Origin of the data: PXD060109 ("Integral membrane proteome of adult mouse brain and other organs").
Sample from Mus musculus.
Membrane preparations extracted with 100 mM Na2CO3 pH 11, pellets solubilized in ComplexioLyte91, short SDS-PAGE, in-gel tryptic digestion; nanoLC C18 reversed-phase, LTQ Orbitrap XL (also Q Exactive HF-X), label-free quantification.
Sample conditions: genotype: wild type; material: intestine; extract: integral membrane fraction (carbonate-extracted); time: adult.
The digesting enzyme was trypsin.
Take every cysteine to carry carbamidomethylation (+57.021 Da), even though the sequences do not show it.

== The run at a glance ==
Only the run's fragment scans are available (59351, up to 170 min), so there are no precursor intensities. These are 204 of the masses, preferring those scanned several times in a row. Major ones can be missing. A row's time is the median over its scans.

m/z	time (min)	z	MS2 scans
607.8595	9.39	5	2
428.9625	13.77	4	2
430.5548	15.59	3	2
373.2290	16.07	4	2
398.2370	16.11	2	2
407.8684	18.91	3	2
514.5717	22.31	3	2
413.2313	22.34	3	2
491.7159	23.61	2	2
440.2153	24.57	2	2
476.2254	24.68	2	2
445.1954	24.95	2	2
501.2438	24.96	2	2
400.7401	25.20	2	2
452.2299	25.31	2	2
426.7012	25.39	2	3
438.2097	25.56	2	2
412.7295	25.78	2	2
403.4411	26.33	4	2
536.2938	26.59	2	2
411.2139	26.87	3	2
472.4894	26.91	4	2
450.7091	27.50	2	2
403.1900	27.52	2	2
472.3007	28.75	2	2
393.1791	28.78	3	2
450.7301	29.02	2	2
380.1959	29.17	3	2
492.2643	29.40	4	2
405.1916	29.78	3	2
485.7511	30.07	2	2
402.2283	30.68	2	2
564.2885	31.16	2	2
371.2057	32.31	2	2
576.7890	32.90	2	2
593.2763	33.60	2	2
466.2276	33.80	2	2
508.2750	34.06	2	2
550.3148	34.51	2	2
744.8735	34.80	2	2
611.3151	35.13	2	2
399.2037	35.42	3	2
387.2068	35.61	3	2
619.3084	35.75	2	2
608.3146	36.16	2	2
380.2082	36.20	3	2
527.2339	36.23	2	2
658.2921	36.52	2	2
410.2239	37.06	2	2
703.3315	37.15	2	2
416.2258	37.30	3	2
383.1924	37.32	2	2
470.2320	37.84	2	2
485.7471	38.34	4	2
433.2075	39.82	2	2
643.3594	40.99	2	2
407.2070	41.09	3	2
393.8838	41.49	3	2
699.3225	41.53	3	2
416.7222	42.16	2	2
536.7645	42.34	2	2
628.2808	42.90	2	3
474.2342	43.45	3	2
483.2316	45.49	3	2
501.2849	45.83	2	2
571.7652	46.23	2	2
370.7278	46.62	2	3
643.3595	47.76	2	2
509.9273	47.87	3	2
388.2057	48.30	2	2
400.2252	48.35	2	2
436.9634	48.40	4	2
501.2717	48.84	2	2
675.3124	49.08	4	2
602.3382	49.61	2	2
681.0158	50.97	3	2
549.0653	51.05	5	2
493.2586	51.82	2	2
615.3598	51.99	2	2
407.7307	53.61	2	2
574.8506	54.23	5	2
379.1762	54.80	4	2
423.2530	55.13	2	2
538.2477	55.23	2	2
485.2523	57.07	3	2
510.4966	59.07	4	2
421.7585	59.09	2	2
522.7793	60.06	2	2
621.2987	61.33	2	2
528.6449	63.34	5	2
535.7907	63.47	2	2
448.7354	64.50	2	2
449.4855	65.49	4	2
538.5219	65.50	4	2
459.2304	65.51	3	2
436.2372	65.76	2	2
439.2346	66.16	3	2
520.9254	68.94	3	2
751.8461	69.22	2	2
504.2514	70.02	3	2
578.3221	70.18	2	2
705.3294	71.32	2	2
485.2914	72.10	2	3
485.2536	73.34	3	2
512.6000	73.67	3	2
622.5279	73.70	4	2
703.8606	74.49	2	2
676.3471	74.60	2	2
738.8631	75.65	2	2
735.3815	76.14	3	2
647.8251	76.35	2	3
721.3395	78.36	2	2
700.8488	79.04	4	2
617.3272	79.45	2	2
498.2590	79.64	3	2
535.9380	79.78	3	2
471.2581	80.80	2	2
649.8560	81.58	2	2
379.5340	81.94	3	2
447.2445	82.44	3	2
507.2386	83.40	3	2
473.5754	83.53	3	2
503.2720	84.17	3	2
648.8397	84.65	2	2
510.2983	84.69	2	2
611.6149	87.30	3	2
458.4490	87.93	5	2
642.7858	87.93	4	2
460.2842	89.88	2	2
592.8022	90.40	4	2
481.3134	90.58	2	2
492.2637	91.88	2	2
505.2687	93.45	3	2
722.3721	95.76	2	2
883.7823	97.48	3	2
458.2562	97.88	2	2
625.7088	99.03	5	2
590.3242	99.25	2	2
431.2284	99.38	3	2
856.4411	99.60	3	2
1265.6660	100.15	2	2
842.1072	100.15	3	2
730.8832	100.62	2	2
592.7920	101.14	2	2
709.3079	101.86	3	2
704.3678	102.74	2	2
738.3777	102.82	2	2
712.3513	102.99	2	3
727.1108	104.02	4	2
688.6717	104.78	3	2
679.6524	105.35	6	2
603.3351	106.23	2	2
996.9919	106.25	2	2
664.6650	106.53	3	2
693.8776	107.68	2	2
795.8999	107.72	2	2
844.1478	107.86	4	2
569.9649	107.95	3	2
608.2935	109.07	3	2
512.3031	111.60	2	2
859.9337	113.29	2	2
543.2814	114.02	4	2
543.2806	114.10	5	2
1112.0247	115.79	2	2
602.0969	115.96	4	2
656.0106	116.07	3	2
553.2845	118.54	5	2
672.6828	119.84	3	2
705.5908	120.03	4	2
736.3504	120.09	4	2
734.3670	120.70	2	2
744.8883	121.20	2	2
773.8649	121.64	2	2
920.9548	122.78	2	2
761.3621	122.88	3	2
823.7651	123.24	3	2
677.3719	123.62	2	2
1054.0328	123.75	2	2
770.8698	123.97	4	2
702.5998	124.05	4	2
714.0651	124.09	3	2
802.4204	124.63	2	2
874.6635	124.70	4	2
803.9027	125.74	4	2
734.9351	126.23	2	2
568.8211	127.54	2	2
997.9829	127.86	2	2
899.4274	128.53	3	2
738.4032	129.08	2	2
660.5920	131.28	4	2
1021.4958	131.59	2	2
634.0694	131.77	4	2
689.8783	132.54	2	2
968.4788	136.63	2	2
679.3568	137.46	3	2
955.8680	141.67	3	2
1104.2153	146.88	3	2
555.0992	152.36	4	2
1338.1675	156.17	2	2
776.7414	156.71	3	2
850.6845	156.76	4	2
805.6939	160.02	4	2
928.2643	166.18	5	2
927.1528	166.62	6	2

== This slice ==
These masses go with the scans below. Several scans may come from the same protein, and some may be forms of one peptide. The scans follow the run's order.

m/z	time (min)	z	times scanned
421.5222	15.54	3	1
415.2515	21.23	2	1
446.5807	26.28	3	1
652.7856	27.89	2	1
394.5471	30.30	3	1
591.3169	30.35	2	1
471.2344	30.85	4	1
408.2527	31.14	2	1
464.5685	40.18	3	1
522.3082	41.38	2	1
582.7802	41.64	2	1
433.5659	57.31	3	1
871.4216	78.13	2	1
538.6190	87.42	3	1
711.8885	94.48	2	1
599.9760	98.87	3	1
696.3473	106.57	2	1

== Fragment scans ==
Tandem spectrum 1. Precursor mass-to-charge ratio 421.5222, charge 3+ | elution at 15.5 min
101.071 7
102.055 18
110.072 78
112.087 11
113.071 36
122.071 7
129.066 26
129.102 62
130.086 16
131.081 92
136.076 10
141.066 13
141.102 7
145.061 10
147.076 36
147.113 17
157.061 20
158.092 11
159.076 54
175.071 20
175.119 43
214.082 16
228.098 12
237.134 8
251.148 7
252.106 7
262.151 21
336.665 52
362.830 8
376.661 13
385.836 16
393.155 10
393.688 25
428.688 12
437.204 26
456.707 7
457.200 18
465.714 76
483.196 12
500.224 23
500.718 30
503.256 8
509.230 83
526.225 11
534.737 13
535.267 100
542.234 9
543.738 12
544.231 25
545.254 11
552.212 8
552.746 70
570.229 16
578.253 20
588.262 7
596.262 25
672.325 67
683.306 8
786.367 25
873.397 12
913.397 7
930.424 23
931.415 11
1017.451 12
Assignment: ASSSGSNHICSR - 0.99
Identified fragments:
imm. H 110.072
imm. R-17 112.087
a2 131.081
b2-18 141.066
int(SG) 145.061
int(SS-28) 147.076
int(SS-18) 157.061
y1-17 158.092
b2 159.076
int(SS) 175.071
y1 175.119
b3-18 228.098
int(HI) 251.148
y2 262.151
y5^2 336.665
y6^2 393.688
y7-17^2 428.688
y7^2 437.204
y8-18^2 456.707
y8-17^2 457.200
y8^2 465.714
y9-18^2 500.224
y9-17^2 500.718
y9^2 509.230
y4 535.267
y10-18^2 543.738
y10-17^2 544.231
y10^2 552.746
y11^2 596.262
y5 672.325
y6 786.367
y7 873.397
y8-17 913.397
y8 930.424
y9 1017.451

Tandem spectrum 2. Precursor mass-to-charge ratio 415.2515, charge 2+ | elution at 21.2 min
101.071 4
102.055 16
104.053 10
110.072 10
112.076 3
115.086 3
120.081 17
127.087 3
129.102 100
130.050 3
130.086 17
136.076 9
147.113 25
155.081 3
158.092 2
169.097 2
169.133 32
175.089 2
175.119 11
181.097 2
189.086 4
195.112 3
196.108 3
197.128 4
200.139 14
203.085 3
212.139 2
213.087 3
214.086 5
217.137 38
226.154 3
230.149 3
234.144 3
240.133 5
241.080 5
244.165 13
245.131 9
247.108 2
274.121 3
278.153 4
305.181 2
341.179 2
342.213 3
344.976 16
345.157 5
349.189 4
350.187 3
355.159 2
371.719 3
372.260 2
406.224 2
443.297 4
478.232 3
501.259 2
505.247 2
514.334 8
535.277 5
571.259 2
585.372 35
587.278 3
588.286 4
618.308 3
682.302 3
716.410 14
Assignment: IMAAAKPK - 0.99
Identified fragments:
imm. M 104.053
y1-18 129.102
y1-17 130.086
y1 147.113
a2 217.137
y2-18 226.154
y2 244.165
b2 245.131
int(MAA) 274.121
int(AAAK) 342.213
int(MAAA) 345.157
y3 372.260
y4 443.297
y5 514.334
y6 585.372
y7 716.410

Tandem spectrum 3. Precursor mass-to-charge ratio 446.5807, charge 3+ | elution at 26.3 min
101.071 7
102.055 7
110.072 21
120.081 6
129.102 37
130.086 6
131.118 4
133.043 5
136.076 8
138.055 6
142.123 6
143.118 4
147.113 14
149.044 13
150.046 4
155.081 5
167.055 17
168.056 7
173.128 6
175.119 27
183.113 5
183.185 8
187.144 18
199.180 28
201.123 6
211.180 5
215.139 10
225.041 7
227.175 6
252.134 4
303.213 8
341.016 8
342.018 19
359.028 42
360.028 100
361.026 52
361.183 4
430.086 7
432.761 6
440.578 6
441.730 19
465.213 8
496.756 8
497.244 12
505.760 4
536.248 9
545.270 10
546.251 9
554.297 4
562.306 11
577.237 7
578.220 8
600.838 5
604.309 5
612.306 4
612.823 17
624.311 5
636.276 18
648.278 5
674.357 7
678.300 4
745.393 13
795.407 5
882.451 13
Assignment: LTLQHANQEKR - 0.99
Identified fragments:
imm. Q 101.071
imm. E 102.055
imm. H 110.072
y1 175.119
a2 187.144
b2 215.139
y2 303.213
p-18^3 440.578
y7^2 441.730
y8-18^2 496.756
y8-17^2 497.244
y8^2 505.760
y9^2 562.306
y10-17^2 604.309
y10^2 612.823
y5 674.357
y6 745.393
y7 882.451

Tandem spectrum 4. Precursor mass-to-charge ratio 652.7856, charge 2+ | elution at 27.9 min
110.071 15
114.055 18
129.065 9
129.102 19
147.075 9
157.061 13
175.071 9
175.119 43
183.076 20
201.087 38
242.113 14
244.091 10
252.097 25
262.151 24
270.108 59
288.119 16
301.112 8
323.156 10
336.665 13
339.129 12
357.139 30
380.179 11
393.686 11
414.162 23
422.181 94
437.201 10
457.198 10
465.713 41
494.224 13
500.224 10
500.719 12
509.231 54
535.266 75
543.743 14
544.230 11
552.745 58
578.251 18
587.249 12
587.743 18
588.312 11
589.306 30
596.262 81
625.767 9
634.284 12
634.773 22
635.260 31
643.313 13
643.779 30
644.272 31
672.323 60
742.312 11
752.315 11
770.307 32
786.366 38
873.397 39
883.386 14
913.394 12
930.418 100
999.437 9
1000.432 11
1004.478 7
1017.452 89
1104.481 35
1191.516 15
Compared with scan 1, this peptide measures about 42.01 Da heavier. Recurring here: scan 1's y7, y7^2, y8, y8^2, y9, y9^2, y10^2 and y11^2. Shifted by that mass: that scan's b2 to 201.087.
Assignment: (+42.01)-ASSSGSNHICSR - 0.99
Identified fragments:
imm. H 110.071
b1 114.055
int(SS-28) 147.075
int(SS-18) 157.061
int(SS) 175.071
y1 175.119
b2-18 183.076
b2 201.087
y2 262.151
b3-18 270.108
b3 288.119
b4-18 357.139
y6^2 393.686
b5-18 414.162
y3 422.181
y7^2 437.201
y8-17^2 457.198
y8^2 465.713
y9-18^2 500.224
y9-17^2 500.719
y9^2 509.231
y4 535.266
y10-18^2 543.743
y10-17^2 544.230
y10^2 552.745
y11-17^2 587.743
y11^2 596.262
p-18^2 643.779
p-17^2 644.272
y5 672.323
a8 742.312
b8 770.307
y6 786.366
y7 873.397
b9 883.386
y8-17 913.394
y8 930.418
y9-18 999.437
y9-17 1000.432
y9 1017.452
y10 1104.481
y11 1191.516

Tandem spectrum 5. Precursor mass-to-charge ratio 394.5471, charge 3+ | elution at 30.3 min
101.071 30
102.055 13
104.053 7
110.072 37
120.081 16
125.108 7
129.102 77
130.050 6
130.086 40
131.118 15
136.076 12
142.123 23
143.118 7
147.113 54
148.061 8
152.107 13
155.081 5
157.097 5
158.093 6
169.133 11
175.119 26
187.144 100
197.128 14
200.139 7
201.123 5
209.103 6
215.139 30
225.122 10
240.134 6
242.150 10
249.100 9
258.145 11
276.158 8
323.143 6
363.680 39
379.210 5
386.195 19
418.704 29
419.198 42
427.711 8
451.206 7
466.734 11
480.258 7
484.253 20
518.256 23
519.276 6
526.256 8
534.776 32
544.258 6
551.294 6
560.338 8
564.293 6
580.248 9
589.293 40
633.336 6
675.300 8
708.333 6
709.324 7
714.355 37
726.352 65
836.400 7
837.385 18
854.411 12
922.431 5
Compared with scan 3, the neutral mass is about 156.10 Da lighter. Shared peaks include scan 3's b2. Shifted by that mass, divided by the ion's charge: scan 3's y2 to 147.113 (y1 here), y5 to 518.256 (y4 here), y6 to 589.293 (y5 here), y7 to 726.352 (y6 here), y7^2 to 363.680 (y6^2 here).
Assignment: LTLQHANQEK - 0.99
Identified fragments:
imm. Q 101.071
imm. E 102.055
imm. H 110.072
y1-18 129.102
y1-17 130.086
y1 147.113
a2 187.144
b2-18 197.128
int(HA) 209.103
b2 215.139
int(LQ) 242.150
y2-18 258.145
y2 276.158
int(HAN) 323.143
y6^2 363.680
int(LQH) 379.210
y7-18^2 418.704
y7-17^2 419.198
y7^2 427.711
int(QHAN) 451.206
int(TLQH) 480.258
y8^2 484.253
y4 518.256
y9-17^2 526.256
y9^2 534.776
y5 589.293
y6-17 709.324
y6 726.352
y7-18 836.400
y7-17 837.385
y7 854.411

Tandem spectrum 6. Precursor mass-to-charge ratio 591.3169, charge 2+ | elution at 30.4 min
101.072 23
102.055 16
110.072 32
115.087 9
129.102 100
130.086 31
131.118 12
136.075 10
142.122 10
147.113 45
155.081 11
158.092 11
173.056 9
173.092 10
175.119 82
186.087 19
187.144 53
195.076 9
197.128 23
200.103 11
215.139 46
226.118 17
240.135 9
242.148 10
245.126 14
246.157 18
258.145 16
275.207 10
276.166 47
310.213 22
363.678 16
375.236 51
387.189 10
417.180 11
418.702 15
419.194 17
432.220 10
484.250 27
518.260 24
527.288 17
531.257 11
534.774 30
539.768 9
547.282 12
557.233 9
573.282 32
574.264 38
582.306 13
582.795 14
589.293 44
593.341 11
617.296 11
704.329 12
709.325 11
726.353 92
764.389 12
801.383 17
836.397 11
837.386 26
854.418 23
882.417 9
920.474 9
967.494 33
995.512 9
The same neutral mass as scan 5, in a different charge state and at about the same time. The peaks in common include scan 5's y1, y4, y5, y6, y6^2, y7, y8^2 and y9^2.
Assignment: LTLQHANQEK - 0.99
Identified fragments:
imm. Q 101.072
imm. E 102.055
imm. H 110.072
y1-18 129.102
y1-17 130.086
y1 147.113
int(AN-28) 158.092
int(AN) 186.087
a2 187.144
b2-18 197.128
b2 215.139
int(LQ) 242.148
y2-18 258.145
b3-18 310.213
y6^2 363.678
y3-17 387.189
y7-18^2 418.702
y7-17^2 419.194
y8^2 484.250
y4 518.260
y9^2 534.774
p-18^2 582.306
y5 589.293
b5 593.341
y6-17 709.325
y6 726.353
y7-18 836.397
y7-17 837.386
y7 854.418
y8 967.494
Likely co-fragmented peptide: EAVGEKKEPQPSGPQPSGGAGGGGGK (4+), giving y6 432.220, y9 617.296, y10 704.329, y11 801.383

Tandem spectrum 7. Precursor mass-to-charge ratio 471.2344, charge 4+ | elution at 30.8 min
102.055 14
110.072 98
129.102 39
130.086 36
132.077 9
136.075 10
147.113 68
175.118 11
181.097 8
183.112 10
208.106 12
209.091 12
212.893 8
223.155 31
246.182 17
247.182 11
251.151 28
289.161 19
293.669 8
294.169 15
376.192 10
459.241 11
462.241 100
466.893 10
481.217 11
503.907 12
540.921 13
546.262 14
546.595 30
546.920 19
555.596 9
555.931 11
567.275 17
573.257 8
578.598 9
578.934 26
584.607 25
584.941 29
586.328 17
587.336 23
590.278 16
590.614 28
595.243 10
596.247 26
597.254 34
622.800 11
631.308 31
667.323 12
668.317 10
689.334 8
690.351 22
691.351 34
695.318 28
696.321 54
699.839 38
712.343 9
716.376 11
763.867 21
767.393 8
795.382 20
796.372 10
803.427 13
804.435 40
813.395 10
Assignment: LNQQHQTDRTELENR - 0.99
Identified fragments:
imm. E 102.055
imm. H 110.072
y1 175.118
y2 289.161
y7^2 459.241
y11^3 466.893
y9^2 567.275
y14^3 590.278
y14^3+i 590.614
y10^2 631.308
y11^2 699.839
y12^2 763.867

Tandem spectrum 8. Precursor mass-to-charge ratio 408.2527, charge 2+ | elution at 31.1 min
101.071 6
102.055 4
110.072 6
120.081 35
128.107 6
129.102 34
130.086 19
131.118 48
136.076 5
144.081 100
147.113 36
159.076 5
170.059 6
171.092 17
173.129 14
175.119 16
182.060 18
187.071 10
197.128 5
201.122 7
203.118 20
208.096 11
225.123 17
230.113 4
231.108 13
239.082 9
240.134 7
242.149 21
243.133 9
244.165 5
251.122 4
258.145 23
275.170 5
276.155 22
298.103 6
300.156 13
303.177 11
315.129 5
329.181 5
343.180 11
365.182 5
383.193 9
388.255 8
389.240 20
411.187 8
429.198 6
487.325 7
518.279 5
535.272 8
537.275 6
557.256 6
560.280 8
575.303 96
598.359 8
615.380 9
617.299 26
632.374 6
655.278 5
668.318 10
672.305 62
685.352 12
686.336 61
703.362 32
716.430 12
Assignment: VTQVLQK - 0.90
Identified fragments:
imm. Q 101.071
y1-18 129.102
y1-17 130.086
y1 147.113
a2 173.129
b2 201.122
y4^2 244.165
y2-17 258.145
y2 275.170
b3 329.181
y3 388.255
y4 487.325
y5-17 598.359
y5 615.380
y6 716.430

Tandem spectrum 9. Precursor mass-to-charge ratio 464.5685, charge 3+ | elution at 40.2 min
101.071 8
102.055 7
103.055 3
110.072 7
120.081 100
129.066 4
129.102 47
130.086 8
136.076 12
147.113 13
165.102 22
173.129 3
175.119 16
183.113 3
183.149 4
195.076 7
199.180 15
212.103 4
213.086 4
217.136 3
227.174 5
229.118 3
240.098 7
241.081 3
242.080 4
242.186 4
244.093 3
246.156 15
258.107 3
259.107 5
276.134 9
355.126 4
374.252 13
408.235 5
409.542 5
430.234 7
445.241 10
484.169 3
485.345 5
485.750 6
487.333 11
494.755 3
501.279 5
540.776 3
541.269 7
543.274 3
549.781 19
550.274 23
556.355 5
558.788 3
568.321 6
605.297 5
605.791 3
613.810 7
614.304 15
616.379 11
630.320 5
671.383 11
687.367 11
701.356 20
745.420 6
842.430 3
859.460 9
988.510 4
Assignment: FQQENEELKAR - 0.99
Identified fragments:
imm. Q 101.071
imm. E 102.055
imm. F 120.081
y1 175.119
int(QE-18) 240.098
int(LK) 242.186
int(EN) 244.093
y2 246.156
int(QE) 258.107
b2-17 259.107
b2 276.134
y3 374.252
y7^2 430.234
y8-18^2 485.750
y4 487.333
y8^2 494.755
y9-18^2 549.781
y9-17^2 550.274
y9^2 558.788
y10-18^2 613.810
y10-17^2 614.304
y5 616.379
y6 745.420
y7-17 842.430
y7 859.460
y8 988.510

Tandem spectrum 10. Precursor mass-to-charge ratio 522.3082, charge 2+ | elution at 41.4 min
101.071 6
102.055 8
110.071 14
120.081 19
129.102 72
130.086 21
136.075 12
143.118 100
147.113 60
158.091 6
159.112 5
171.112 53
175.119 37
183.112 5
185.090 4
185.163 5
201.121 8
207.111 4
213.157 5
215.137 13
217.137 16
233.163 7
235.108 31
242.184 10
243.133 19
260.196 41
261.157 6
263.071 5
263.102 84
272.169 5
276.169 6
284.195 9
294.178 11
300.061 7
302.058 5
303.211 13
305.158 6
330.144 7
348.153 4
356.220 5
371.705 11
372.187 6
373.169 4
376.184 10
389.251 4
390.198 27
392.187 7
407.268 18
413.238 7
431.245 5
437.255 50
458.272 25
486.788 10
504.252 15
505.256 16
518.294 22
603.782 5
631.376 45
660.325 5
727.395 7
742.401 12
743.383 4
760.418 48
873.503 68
Assignment: AVLEIKNEK - 0.99
Identified fragments:
imm. E 102.055
y1-18 129.102
y1-17 130.086
a2 143.118
y1 147.113
b2 171.112
int(VL-28) 185.163
int(VL) 213.157
int(LE-28) 215.137
int(IK) 242.184
int(LE) 243.133
b3 284.195
int(LEI) 356.220
y6-18^2 371.705
y3-18 372.187
y3-17 373.169
y3 390.198
b4 413.238
y7^2 437.255
y8^2 486.788
y4 518.294
y5 631.376
y6-18 742.401
y6 760.418
y7 873.503

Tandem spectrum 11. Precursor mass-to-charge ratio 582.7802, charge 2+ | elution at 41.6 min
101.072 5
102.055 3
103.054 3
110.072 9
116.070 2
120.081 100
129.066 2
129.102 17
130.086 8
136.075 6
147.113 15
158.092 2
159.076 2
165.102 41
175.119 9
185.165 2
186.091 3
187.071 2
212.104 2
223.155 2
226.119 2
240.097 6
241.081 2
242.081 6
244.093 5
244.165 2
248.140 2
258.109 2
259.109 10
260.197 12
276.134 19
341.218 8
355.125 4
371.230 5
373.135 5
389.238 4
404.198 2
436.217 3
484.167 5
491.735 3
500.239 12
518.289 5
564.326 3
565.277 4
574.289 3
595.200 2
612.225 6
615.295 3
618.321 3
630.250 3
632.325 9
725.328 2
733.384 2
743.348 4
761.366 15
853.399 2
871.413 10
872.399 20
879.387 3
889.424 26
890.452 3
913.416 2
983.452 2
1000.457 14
Compared with scan 9, the neutral mass is about 227.14 Da lighter. Shared peaks include that scan's b2. Shifted by that mass: scan 9's y3 to 147.113 (y1 here), y4 to 260.197 (y2 here), y5 to 389.238 (y3 here), y7 to 632.325 (y5 here), y8 to 761.366 (y6 here).
Assignment: FQQENEELK - 0.99
Identified fragments:
imm. Q 101.072
imm. E 102.055
imm. F 120.081
y1-18 129.102
y1-17 130.086
y1 147.113
int(QE-18) 240.097
int(EN) 244.093
a2 248.140
int(QE) 258.109
b2-17 259.109
y2 260.197
b2 276.134
int(ENE-18) 355.125
y3-18 371.230
int(ENE) 373.135
y3 389.238
y8-18^2 500.239
y5-17 615.295
b5-17 630.250
y5 632.325
y6 761.366
y7-18 871.413
y7-17 872.399
y7 889.424

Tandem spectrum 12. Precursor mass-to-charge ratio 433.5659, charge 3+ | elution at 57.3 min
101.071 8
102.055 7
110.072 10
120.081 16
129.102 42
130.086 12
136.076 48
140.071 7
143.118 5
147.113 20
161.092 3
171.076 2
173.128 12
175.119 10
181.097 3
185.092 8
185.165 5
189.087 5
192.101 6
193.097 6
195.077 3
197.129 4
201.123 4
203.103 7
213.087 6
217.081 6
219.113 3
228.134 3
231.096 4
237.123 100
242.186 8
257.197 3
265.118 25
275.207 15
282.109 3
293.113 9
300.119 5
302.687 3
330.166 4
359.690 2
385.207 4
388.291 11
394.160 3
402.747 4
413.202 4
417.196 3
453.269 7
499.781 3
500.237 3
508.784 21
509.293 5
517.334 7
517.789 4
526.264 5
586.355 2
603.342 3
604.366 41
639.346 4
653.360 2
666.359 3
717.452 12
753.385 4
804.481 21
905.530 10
Assignment: TYETSLSEIKK - 0.99
Identified fragments:
imm. E 102.055
y1-18 129.102
y1-17 130.086
imm. Y 136.076
y1 147.113
int(TS-28) 161.092
int(TS-18) 171.076
int(SL-28) 173.128
int(TS) 189.087
int(SL) 201.123
int(ET-28) 203.103
int(ET-18) 213.087
int(SE) 217.081
int(ET) 231.096
a2 237.123
int(IK) 242.186
y2-18 257.197
b2 265.118
y2 275.207
int(YE) 293.113
y5^2 302.687
int(LSE) 330.166
y3 388.291
b3 394.160
y7^2 402.747
int(SLSE) 417.196
y8^2 453.269
y9-18^2 508.784
y4 517.334
y9^2 517.789
y5-18 586.355
y5 604.366
y6 717.452
y7 804.481
y8 905.530

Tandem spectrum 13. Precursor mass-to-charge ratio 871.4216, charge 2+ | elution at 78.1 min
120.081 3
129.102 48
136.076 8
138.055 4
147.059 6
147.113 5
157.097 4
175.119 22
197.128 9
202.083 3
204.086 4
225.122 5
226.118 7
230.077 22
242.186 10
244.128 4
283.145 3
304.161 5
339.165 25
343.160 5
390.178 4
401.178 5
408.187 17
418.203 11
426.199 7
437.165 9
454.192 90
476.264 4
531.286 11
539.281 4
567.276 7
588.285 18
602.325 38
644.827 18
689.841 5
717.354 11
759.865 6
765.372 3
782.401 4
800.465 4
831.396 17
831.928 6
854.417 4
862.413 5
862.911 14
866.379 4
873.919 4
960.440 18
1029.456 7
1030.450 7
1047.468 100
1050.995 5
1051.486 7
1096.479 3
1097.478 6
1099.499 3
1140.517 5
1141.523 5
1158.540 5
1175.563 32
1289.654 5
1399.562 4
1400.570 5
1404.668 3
Assignment: (-17.03)-QINDLKSENDALNER - 0.99
Identified fragments:
y1 175.119
a2 197.128
int(ND-28) 202.083
b2 225.122
int(ND) 230.077
int(LK) 242.186
y2 304.161
b3 339.165
int(IND) 343.160
y3-17 401.178
y3 418.203
a4 426.199
b4-17 437.165
b4 454.192
y4 531.286
a5 539.281
b5 567.276
y10^2 588.285
y5 602.325
y11^2 644.827
y6 717.354
b7-17 765.372
b7 782.401
y7 831.396
p-18^2 862.413
p-17^2 862.911
y8 960.440
y9-18 1029.456
y9-17 1030.450
y9 1047.468
b10 1140.517
b10+i 1141.523
y10-17 1158.540
y10 1175.563

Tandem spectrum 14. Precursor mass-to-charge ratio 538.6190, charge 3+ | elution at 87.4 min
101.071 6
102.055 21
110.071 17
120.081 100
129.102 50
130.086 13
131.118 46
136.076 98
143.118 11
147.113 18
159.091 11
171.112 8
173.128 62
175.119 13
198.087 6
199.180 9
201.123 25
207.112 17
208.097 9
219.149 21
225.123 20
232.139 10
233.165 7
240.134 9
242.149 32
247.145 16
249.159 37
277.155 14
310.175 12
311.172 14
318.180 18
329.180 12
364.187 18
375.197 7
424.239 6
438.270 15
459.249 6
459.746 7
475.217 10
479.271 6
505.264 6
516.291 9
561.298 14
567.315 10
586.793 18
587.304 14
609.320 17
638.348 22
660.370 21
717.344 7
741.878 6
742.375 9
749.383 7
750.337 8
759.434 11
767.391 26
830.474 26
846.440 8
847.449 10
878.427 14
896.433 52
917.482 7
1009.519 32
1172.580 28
Assignment: LQSIYIEEAEKYK - 0.99
Identified fragments:
imm. Q 101.071
imm. E 102.055
y1-18 129.102
y1-17 130.086
imm. Y 136.076
y1 147.113
b2-17 225.123
b2 242.149
y2 310.175
b3-18 311.172
b3 329.180
int(SIY) 364.187
y6-18^2 375.197
y3 438.270
y8^2 505.264
y4 567.315
y9^2 586.793
y5 638.348
y12-18^2 741.878
y12-18^2+i 742.375
y6-18 749.383
y6 767.391
b7 847.449
y7-18 878.427
y7 896.433
y8 1009.519
y9 1172.580

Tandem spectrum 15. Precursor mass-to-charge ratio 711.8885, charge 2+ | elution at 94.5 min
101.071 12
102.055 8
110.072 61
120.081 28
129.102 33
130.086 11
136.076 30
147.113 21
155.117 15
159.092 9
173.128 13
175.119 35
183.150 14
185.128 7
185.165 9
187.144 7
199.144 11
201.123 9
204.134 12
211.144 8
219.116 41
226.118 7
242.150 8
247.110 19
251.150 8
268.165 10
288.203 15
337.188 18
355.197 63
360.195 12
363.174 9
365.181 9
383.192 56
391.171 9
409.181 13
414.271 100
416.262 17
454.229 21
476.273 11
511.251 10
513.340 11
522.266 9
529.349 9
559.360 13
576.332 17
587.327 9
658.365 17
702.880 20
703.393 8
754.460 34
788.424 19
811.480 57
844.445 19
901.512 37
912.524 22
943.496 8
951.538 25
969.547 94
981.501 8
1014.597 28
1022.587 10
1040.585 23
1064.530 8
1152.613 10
Assignment: (-17.03)-QGTLAGTGPQLQLR - 0.99
Identified fragments:
imm. Q 101.071
y1 175.119
int(LAG) 242.150
y2 288.203
a4 355.197
b4-18 365.181
b4 383.192
y3 416.262
b5 454.229
y9-18^2 476.273
b6 511.251
y4 529.349
p-18^2 702.880
y6 754.460
y7 811.480
y8 912.524
y9-18 951.538
y9 969.547
y10 1040.585

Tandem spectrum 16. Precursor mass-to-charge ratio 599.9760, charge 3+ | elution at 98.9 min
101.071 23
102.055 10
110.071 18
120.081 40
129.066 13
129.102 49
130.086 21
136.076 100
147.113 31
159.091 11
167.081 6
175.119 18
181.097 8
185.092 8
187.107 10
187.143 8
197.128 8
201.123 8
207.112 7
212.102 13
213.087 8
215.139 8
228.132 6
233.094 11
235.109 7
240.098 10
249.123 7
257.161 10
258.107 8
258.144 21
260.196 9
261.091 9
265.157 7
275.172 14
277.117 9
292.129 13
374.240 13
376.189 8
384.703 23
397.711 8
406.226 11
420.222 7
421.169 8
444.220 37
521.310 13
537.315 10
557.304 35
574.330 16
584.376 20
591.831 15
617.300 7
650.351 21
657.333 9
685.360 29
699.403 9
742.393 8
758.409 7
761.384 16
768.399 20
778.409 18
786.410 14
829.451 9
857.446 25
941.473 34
Assignment: ARTDLQTAYQEFVQK - 0.99
Identified fragments:
imm. Q 101.071
imm. E 102.055
imm. F 120.081
y1-18 129.102
y1-17 130.086
imm. Y 136.076
y1 147.113
int(AY-28) 207.112
int(AY) 235.109
int(QE-18) 240.098
int(EF-28) 249.123
y2-18 257.161
int(QE) 258.107
y2-17 258.144
y2 275.172
int(EF) 277.117
int(YQ) 292.129
y3 374.240
int(EFV) 376.189
b7-18^2 384.703
b8-18^2 420.222
int(YQE) 421.169
b4 444.220
y4 521.310
b5 557.304
y5 650.351
b6 685.360
y6-17 761.384
b7-18 768.399
y6 778.409
b7 786.410
a8 829.451
b8 857.446
y7 941.473

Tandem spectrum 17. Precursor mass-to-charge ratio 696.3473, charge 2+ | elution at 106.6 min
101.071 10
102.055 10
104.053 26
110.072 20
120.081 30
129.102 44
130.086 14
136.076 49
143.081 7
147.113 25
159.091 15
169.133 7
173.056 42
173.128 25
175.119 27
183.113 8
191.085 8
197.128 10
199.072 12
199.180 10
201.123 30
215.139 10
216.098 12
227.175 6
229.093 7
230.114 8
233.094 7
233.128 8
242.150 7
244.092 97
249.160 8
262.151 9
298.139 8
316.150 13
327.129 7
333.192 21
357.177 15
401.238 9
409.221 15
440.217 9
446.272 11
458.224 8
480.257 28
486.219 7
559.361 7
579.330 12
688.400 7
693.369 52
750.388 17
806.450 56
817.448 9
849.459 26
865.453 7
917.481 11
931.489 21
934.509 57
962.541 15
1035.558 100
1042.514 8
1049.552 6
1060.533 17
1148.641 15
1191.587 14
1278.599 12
Assignment: LSMENEELLWK - 0.99
Identified fragments:
imm. E 102.055
imm. M 104.053
y1-18 129.102
y1-17 130.086
y1 147.113
imm. W 159.091
a2 173.128
b2-18 183.113
b2 201.123
y2 333.192
y6^2 409.221
y3 446.272
int(NEEL) 486.219
y4 559.361
y5 688.400
y6 817.448
y7 931.489
y8-18 1042.514
y8 1060.533
y9 1191.587
y10 1278.599
Likely co-fragmented peptide: DGALTQLNVAFSR (2+), giving b2 173.056, y1 175.119, b3 244.092, y2 262.151, b4 357.177, b5 458.224, y4 480.257, y6 693.369, y7 806.450, y8 934.509, y9 1035.558, y10 1148.641

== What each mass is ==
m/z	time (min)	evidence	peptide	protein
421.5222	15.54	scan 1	ASSSGSNHICSR	Gpr39
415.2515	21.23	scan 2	IMAAAKPK	Gpr39
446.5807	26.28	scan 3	LTLQHANQEKR	Gpr39
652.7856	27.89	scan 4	(+42.01)-ASSSGSNHICSR	Gpr39
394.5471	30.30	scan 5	LTLQHANQEK	Gpr39
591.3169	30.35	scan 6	LTLQHANQEK	Gpr39
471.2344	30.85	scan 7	LNQQHQTDRTELENR	Mtus1
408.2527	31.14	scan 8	VTQVLQK	Gpr39
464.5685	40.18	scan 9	FQQENEELKAR	Mtus1
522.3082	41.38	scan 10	AVLEIKNEK	Mtus1
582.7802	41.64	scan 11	FQQENEELK	Mtus1
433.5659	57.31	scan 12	TYETSLSEIKK	Mtus1
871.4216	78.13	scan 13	(-17.03)-QINDLKSENDALNER	Mtus1
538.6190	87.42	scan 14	LQSIYIEEAEKYK	Mtus1
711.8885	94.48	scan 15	(-17.03)-QGTLAGTGPQLQLR	Gpr39
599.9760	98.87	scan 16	ARTDLQTAYQEFVQK	a variant or close relative of Mtus1
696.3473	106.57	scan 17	LSMENEELLWK	Mtus1

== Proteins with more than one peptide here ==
- Scans 1, 2, 3, 4, 5, 6, 8 and 15: 6 peptides of G-protein coupled receptor 39 (Gpr39, Q5U431). These scans cover residues 2-13, 54-60, 254-267, 304-311 and 363-373 of its 456 residues.
- Scans 7, 9, 10, 11, 12, 13, 14, 16 and 17: 9 peptides of Microtubule-associated tumor suppressor 1 homolog (Mtus1, Q5HZI1) or of its close relatives.